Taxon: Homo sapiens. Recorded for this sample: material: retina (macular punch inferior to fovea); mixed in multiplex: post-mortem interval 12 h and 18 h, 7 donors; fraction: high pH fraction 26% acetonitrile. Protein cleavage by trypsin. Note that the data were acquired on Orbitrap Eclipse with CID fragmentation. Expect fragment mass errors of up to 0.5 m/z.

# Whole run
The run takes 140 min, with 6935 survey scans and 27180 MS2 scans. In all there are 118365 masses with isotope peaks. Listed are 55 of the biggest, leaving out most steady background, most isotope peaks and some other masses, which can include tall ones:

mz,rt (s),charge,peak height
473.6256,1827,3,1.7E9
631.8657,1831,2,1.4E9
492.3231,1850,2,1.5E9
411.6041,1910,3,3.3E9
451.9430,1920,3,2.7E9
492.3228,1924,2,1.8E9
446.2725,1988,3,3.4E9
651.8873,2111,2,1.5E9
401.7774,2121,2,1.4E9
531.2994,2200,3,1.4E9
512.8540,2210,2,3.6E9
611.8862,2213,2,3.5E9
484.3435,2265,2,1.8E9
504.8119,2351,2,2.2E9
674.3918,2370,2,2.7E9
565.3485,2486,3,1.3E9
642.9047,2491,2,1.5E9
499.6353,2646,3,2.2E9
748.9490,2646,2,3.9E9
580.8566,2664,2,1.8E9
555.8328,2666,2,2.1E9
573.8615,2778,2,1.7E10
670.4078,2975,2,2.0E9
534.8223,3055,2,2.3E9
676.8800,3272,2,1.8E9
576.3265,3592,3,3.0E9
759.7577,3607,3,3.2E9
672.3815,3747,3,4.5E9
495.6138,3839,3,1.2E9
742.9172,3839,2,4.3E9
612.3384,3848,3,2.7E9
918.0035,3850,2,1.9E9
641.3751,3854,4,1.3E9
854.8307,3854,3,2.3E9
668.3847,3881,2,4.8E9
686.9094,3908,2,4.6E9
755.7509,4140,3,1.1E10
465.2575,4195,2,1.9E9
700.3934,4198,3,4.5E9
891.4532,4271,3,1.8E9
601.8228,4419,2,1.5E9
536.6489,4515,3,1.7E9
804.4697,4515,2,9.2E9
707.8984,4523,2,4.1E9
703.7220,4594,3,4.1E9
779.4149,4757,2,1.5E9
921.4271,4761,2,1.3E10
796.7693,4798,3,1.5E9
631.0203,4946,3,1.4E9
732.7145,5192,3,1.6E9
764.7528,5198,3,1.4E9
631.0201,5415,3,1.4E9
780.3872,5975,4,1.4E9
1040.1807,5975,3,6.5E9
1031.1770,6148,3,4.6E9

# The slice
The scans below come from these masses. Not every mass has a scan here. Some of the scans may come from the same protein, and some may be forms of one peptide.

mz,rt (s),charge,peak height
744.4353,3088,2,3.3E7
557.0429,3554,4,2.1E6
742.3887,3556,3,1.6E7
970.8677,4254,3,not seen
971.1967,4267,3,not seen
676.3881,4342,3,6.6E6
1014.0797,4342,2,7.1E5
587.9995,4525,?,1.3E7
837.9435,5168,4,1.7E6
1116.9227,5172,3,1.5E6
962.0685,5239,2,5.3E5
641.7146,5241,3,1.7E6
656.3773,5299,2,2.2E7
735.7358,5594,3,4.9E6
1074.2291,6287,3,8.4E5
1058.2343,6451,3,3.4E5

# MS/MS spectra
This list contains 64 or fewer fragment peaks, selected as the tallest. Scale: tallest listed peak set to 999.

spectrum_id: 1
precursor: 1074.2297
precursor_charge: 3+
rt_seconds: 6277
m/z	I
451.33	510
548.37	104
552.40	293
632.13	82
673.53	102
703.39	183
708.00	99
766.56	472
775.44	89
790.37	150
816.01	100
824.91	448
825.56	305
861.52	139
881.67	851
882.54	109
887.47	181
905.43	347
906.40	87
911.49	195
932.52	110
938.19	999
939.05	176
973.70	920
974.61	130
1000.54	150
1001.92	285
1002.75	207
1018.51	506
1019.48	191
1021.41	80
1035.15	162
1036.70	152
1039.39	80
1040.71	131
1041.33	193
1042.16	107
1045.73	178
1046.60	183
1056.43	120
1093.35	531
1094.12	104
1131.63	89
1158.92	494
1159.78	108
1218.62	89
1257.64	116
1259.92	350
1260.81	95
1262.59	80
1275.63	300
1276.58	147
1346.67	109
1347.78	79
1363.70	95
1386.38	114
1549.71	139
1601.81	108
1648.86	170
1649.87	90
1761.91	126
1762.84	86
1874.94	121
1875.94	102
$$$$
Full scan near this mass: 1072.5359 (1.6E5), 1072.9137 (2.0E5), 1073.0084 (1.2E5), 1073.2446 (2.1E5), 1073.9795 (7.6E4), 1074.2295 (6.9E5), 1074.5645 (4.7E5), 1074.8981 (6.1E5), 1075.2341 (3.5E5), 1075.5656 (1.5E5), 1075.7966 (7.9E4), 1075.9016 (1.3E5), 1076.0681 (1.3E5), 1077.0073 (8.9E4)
Marked peaks:
938.19 b16++
973.70 b17++
881.67 b15++
1093.35 b20-H2O++
451.33 y1
1018.51 y6
1158.92 b21++
766.56 b13-H2O++
824.91 b14++
1259.92 b23++
905.43 y5
1275.63 y9
552.40 y2
1001.92 b18++
1019.48 y6 isotope
703.39 y3
887.47 y5-H2O
1045.73 b19++
1648.86 b14
1036.70 b19-H2O++
1000.54 y6-H2O
790.37 y4
1276.58 y9 isotope
1549.71 b13
861.52 b5
1761.91 b15
1874.94 b16
1257.64 y9-H2O
932.52 b6
1346.67 y10
1875.94 b16 isotope
816.01 b14-H2O++
1363.70 b11
1649.87 b14 isotope
775.44 b13++
1131.63 y7
1218.62 y8
906.40 y5 isotope
1762.84 b15 isotope
1262.59 b10
1021.41 y17-H2O++
1347.78 y10 isotope
Sequences that fit:
* (tmtpro)-AQDIEAGDGTTSVVIIAGSLLDSC(triox)TK(tmtpro), fairly confident, 90%
From: T-complex protein 1 subunit delta (CCT4, P50991)

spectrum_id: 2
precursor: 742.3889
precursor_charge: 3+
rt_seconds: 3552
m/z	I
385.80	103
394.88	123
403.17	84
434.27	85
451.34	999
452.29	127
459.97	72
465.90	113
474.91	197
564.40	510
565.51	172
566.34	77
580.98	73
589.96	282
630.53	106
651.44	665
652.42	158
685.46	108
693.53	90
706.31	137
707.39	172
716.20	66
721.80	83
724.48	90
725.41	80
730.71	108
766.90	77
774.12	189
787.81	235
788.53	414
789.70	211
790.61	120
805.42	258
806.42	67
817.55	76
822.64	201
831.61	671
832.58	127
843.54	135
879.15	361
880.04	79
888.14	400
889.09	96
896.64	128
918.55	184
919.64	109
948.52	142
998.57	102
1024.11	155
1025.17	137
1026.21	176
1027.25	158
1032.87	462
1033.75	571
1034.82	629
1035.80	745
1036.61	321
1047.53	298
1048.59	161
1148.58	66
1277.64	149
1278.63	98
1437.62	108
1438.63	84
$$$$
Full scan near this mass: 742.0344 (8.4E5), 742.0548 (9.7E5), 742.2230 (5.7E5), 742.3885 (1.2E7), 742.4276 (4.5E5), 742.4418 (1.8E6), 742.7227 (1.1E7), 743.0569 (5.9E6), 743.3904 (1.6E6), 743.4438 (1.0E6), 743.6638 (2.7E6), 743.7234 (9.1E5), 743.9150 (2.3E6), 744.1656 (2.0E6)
Marked peaks:
451.34 y1
831.61 b11++
651.44 y3
564.40 y2
788.53 y4
888.14 b12++
879.15 b12-H2O++
1047.53 b6
589.96 y7++
805.42 b4
787.81 b10++
789.70 y4 isotope
918.55 b5
565.51 y2 isotope
1048.59 b6 isotope
652.42 y3 isotope
1277.64 b8
948.52 y5
706.31 a3
896.64 y12++
452.29 y1 isotope
394.88 y4++
919.64 b5 isotope
1437.62 b9
630.53 b8-H2O++
1278.63 b8 isotope
434.27 b1
1438.63 b9 isotope
580.98 y7-H2O++
459.97 b5++
806.42 b4 isotope
1148.58 b7
Sequences that fit:
* (tmtpro)-EWNALETEC(cam)HSLK(tmtpro), confident, 99%
From: Sarcolemmal membrane-associated protein (SLMAP, Q14BN4)

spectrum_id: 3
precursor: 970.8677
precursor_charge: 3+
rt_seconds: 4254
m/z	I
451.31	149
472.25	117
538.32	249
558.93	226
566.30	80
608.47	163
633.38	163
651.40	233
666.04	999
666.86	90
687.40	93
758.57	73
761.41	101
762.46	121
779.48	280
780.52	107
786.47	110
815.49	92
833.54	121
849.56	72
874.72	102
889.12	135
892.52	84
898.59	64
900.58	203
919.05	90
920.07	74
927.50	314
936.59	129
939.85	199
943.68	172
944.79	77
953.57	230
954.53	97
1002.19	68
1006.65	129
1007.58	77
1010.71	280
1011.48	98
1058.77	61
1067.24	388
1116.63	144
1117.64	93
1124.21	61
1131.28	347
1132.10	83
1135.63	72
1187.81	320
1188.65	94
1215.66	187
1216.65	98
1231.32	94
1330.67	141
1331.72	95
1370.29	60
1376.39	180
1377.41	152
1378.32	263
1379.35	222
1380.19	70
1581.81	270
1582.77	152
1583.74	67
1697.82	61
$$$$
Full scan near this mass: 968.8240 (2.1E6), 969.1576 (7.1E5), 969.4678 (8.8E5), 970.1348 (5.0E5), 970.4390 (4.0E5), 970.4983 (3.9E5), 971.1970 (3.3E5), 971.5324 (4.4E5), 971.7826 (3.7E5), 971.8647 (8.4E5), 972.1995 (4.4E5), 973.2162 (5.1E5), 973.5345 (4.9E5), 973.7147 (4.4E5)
Marked peaks:
779.48 y4
1581.81 y11
538.32 y2
651.40 y3
558.93 b7++
1215.66 b8
608.47 b8++
633.38 b3
1582.77 y11 isotope
451.31 y1
1116.63 b7
1006.65 y6
762.46 y4-NH3
780.52 y4 isotope
761.41 b4
1216.65 b8 isotope
892.52 y5
1007.58 y6 isotope
1135.63 y7
Sequences that fit:
* (tmtpro)-RGDQILEVNGQNFENIQLSK(tmtpro), confident, 99%
From: Rap guanine nucleotide exchange factor 2 (RAPGEF2, Q9Y4G8)

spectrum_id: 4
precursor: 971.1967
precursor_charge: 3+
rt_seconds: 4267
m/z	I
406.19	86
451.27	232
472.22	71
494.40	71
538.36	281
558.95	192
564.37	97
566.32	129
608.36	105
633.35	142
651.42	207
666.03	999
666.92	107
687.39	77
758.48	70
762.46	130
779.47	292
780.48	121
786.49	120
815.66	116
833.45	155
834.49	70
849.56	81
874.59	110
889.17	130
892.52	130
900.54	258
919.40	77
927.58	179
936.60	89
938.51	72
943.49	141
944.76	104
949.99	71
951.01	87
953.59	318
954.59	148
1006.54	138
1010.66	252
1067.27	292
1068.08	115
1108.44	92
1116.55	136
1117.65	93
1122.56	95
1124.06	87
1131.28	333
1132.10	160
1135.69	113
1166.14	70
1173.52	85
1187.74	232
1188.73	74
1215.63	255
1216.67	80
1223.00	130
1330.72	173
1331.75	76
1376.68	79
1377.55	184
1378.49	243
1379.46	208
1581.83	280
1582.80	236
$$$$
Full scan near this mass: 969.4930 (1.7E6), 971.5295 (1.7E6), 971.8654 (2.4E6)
Compared with scan 3, this peptide measures about 0.99 Da heavier. The peaks in common include scan 3's y1, y2, y3, y4, y5, y6, y7 and y11.
Marked peaks:
666.03 b9++
1131.28 b17++
953.59 b14++
779.47 y4
1067.27 b16++ or y16-H2O++
538.36 y2
1581.83 y11
1215.63 b8
1010.66 b15++ or y15-H2O++
1582.80 y11 isotope
451.27 y1
1187.74 b18++ or a8
651.42 y3
558.95 b7++
1330.72 b9
633.35 b3
1006.54 y6
1116.55 b7
889.17 b13++
762.46 y4-NH3
892.52 y5
780.48 y4 isotope
815.66 b12++
1135.69 y7
874.59 y5-H2O or b5
608.36 b8++
1122.56 b17-NH3++ or b17-H2O++
1216.67 b8 isotope
1331.75 b9 isotope
494.40 b6++
758.48 b11++
Sequences that fit:
* (tmtpro)-RGDQILEVN(deam)GQNFENIQLSK(tmtpro), confident, 98%
From: Rap guanine nucleotide exchange factor 2 (RAPGEF2, Q9Y4G8)

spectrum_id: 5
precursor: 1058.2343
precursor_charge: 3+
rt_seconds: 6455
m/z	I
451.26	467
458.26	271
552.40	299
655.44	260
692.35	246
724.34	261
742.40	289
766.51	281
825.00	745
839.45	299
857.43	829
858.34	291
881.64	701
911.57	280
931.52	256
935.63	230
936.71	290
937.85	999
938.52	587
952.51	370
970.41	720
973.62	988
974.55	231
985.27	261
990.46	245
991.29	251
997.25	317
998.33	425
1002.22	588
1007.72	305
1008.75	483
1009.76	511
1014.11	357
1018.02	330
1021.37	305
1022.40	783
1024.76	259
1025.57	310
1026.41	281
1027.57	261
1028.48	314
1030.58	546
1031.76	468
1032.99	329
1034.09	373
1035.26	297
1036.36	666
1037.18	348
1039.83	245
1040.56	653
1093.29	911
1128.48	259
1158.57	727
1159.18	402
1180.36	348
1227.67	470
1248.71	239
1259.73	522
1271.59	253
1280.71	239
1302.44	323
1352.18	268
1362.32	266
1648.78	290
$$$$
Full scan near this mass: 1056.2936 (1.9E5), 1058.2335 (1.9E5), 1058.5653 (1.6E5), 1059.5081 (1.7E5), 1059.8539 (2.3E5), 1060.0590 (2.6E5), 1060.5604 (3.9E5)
Compared with scan 1, this peptide measures about 47.99 Da lighter. The peaks in common include scan 1's b15++, b16++, b17++, b18++, b21++, b23++, y1 and y2. Shifted by that mass: that scan's y3 to 655.44, y4 to 742.40, y5 to 857.43, y6 to 970.41, y9 to 1227.67.
Marked peaks:
937.85 b16++
973.62 b17++
857.43 y5
825.00 b14++
1158.57 b21++
970.41 y6
881.64 b15++
1002.22 b18++
1259.73 b23++
1227.67 y9
451.26 y1
1302.44 b24-H2O++
552.40 y2
839.45 y5-H2O
858.34 y5 isotope
1648.78 b14
742.40 y4
766.51 b13-H2O++
724.34 y4-H2O
655.44 y3
1280.71 y10-H2O
Sequences that fit:
* (tmtpro)-AQDIEAGDGTTSVVIIAGSLLDSCTK(tmtpro), fairly confident, 90%
From: T-complex protein 1 subunit delta (CCT4, P50991)

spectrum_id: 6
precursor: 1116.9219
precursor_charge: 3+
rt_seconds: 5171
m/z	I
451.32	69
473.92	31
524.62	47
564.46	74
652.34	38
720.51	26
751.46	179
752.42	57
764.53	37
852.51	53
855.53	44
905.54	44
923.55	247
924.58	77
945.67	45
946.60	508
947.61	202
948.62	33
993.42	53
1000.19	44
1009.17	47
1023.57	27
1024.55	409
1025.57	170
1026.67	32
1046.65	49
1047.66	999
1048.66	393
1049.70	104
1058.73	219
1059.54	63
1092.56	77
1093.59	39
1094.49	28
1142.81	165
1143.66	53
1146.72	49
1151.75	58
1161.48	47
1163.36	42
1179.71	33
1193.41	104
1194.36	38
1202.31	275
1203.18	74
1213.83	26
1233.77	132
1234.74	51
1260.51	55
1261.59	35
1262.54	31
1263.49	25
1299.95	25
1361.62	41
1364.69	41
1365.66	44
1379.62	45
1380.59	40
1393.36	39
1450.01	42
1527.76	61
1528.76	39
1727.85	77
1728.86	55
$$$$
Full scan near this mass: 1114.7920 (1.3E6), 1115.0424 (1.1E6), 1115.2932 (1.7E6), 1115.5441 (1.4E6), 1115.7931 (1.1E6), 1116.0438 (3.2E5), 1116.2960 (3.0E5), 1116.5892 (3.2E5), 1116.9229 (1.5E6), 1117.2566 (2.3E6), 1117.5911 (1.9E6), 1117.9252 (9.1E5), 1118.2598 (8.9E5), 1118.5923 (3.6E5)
Marked peaks:
1047.66 y7
946.60 y6
1024.55 b7
1048.66 y7 isotope
1202.31 b19++
923.55 b6
1058.73 b16++
947.61 y6 isotope
751.46 b4
1025.57 b7 isotope
1142.81 b18-H2O++
1233.77 y9
1193.41 b19-H2O++
1727.85 b13
924.58 b6 isotope
564.46 y2
451.32 y1
1527.76 b11
1151.75 b18++
752.42 b4 isotope
1728.86 b13 isotope
852.51 b5
1234.74 y9 isotope
1146.72 y8
1009.17 b15++
1365.66 b10 isotope
905.54 b6-H2O
855.53 b13-H2O++
1163.36 y18++
1364.69 b10
1393.36 b23++
1528.76 b11 isotope
652.34 b3
473.92 y6++
720.51 y4
1213.83 y19++
Sequences that fit:
* (tmtpro)-EFAVTATPDQYSLC(cam)EVSVTPEGVIK(tmtpro), confident, 99%
From: Rap guanine nucleotide exchange factor 2 (RAPGEF2, Q9Y4G8)

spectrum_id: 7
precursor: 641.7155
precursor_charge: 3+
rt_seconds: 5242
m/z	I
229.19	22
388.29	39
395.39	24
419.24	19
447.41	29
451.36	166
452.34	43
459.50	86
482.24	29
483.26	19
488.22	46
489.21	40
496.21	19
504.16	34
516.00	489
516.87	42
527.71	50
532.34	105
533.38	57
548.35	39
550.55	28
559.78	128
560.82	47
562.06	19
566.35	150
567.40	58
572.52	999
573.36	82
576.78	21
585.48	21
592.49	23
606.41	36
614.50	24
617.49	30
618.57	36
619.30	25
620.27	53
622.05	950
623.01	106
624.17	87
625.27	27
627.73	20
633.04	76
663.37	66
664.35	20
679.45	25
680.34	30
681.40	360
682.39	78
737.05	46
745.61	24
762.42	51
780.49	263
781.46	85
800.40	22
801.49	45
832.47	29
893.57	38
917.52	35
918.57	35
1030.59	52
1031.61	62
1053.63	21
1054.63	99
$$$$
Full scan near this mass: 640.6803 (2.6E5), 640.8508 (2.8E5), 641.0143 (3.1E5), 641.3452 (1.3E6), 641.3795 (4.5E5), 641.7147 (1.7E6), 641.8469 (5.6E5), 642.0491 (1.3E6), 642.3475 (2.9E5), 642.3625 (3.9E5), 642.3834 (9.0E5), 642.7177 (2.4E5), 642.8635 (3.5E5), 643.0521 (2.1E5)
Marked peaks:
572.52 b7++
622.05 b8++
516.00 b6++
681.40 y3
780.49 y4
451.36 y1
566.35 y2
459.50 b5++
781.46 y4 isotope
682.39 y3 isotope
663.37 y3-H2O
567.40 y2 isotope
1030.59 b6
762.42 y4-H2O
737.05 b10++
452.34 y1 isotope
548.35 y2-H2O
893.57 y5
917.52 b5
447.41 y5++
679.45 b9++
Sequences that fit:
* (tmtpro)-IEELQLIVN(deam)DK(tmtpro), confident, 99%
From: 26S proteasome regulatory subunit 8 (PSMC5, P62195)

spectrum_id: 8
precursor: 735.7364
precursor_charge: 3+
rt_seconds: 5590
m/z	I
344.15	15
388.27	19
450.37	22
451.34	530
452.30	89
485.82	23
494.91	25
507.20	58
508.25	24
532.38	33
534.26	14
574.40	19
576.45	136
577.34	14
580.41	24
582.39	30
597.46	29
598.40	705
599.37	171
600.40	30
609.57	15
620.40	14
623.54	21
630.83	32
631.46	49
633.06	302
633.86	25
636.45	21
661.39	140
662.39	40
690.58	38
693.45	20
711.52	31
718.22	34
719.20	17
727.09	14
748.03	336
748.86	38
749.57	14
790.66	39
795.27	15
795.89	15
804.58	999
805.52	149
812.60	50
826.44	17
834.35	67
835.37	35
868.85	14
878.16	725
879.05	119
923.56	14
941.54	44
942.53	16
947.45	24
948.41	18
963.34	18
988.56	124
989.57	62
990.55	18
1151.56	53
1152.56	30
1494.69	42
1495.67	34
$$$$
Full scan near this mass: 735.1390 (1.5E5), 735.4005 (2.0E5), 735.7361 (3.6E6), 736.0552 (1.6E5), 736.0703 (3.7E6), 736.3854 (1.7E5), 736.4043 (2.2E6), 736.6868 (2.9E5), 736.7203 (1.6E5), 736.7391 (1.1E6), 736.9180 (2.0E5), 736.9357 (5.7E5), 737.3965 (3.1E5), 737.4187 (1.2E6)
Marked peaks:
804.58 b11++
878.16 b12++
598.40 y2
451.34 y1
748.03 b10++
633.06 b8++
599.37 y2 isotope
661.39 b3
576.45 b7++
988.56 b6
452.30 y1 isotope
989.57 b6 isotope
1151.56 b7
941.54 y5
1494.69 b10
662.39 b3 isotope
690.58 b9++
1495.67 b10 isotope
532.38 b2
711.52 y3
1152.56 b7 isotope
494.91 b6++
580.41 y2-H2O
485.82 b6-H2O++
693.45 y3-H2O
942.53 y5 isotope
Sequences that fit:
* (tmtpro)-NIEPTEYIDDLFK(tmtpro), confident, 99%
From: Rap guanine nucleotide exchange factor 2 (RAPGEF2, Q9Y4G8) (or a close relative)

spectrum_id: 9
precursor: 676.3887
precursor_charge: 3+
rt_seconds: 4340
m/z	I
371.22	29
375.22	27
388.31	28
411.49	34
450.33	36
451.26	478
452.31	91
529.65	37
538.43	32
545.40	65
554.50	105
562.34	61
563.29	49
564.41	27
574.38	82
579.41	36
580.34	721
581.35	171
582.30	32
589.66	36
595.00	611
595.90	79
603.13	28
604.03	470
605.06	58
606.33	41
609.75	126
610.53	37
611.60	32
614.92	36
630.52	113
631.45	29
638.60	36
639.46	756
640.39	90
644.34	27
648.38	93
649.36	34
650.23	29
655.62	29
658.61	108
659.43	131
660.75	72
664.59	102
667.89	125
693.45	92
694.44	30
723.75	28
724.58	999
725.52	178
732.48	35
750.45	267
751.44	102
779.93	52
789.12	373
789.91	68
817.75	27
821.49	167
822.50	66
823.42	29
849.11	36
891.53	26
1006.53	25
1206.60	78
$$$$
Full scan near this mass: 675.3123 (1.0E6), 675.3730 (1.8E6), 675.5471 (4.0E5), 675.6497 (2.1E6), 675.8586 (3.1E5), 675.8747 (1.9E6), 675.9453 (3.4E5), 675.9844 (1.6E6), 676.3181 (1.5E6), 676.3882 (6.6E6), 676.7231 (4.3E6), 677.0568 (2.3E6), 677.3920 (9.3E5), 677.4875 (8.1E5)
Marked peaks:
724.58 b12++
639.46 b10++
580.34 y2
595.00 b9-H2O++
451.26 y1
604.03 b9++
789.12 b13++
750.45 y4
581.35 y2 isotope
821.49 y5
667.89 b11++
630.52 b10-H2O++
554.50 b8++
751.44 y4 isotope
693.45 y3
452.31 y1 isotope
1206.60 b9
822.50 y5 isotope
562.34 y2-H2O
779.93 b13-H2O++
606.33 b3
732.48 y4-H2O
694.44 y3 isotope
891.53 b6
1006.53 b7
Sequences that fit:
* (tmtpro)-STLGDLDTVAGLEK(tmtpro), confident, 99%
From: Myomegalin (PDE4DIP, Q5VU43)

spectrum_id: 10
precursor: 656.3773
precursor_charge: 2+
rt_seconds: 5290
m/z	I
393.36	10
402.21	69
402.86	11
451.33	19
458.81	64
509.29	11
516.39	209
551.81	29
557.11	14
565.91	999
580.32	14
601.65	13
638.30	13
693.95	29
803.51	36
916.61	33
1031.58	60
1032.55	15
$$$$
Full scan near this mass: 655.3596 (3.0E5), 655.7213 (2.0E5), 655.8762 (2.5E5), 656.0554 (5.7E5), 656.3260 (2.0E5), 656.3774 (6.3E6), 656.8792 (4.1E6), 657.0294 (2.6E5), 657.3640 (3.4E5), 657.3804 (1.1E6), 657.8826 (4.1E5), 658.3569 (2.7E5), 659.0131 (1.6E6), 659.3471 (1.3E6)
Marked peaks:
516.39 b7++
1031.58 b7
803.51 b5
916.61 b6
1032.55 b7 isotope
Sequences that fit:
* (tmtpro)-ALNSIIDVY, fairly confident, 90%
From: Protein S100-A8 (S100A8, P05109)

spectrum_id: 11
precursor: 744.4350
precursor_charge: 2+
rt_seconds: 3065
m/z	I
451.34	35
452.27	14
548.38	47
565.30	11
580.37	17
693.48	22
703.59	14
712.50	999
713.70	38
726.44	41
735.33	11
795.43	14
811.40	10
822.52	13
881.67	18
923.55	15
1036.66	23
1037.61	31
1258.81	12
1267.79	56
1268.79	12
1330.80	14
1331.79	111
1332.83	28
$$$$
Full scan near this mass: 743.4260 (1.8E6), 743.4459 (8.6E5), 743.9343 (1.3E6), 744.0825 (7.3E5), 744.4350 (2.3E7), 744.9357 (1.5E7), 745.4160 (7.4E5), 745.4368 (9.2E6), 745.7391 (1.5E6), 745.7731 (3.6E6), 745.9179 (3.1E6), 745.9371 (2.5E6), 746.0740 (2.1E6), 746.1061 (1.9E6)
Marked peaks:
548.38 b2-NH3
451.34 y1
1037.61 b6
1036.66 y6
693.48 y3
580.37 y2
795.43 b4
Sequences that fit:
* (tmtpro)-M(ox)LTELEK(tmtpro), fairly confident, 90%
From: Protein S100-A8 (S100A8, P05109)

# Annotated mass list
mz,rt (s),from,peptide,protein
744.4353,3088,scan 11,(tmtpro)-M(ox)LTELEK(tmtpro),S100A8
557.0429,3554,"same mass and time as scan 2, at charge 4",(tmtpro)-EWNALETEC(cam)HSLK(tmtpro),SLMAP
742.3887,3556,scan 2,(tmtpro)-EWNALETEC(cam)HSLK(tmtpro),SLMAP
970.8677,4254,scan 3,(tmtpro)-RGDQILEVNGQNFENIQLSK(tmtpro),RAPGEF2
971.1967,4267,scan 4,(tmtpro)-RGDQILEVN(deam)GQNFENIQLSK(tmtpro),RAPGEF2
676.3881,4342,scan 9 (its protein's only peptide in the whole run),(tmtpro)-STLGDLDTVAGLEK(tmtpro),PDE4DIP (rests on one peptide)
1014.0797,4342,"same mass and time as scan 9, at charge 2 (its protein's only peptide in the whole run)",(tmtpro)-STLGDLDTVAGLEK(tmtpro),PDE4DIP (rests on one peptide)
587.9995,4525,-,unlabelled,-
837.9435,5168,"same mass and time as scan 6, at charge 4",(tmtpro)-EFAVTATPDQYSLC(cam)EVSVTPEGVIK(tmtpro),RAPGEF2
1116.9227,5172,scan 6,(tmtpro)-EFAVTATPDQYSLC(cam)EVSVTPEGVIK(tmtpro),RAPGEF2
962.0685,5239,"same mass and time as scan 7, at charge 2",(tmtpro)-IEELQLIVN(deam)DK(tmtpro),PSMC5
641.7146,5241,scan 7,(tmtpro)-IEELQLIVN(deam)DK(tmtpro),PSMC5
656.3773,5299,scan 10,(tmtpro)-ALNSIIDVY,S100A8
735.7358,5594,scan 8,(tmtpro)-NIEPTEYIDDLFK(tmtpro),RAPGEF2 (or a close relative)
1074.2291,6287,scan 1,(tmtpro)-AQDIEAGDGTTSVVIIAGSLLDSC(triox)TK(tmtpro),CCT4
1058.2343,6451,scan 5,(tmtpro)-AQDIEAGDGTTSVVIIAGSLLDSCTK(tmtpro),CCT4

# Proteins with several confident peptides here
- Scans 3, 4, 6 and 8: 3 peptides of Rap guanine nucleotide exchange factor 2 (RAPGEF2, Q9Y4G8). These scans cover residues 429-448, 640-664 and 735-747 of its 1499 residues. 1 of the peptides could also come from a close relative.
- Scans 10 and 11: 2 peptides of Protein S100-A8 (S100A8, P05109). These scans cover residues 1-16 of its 93 residues.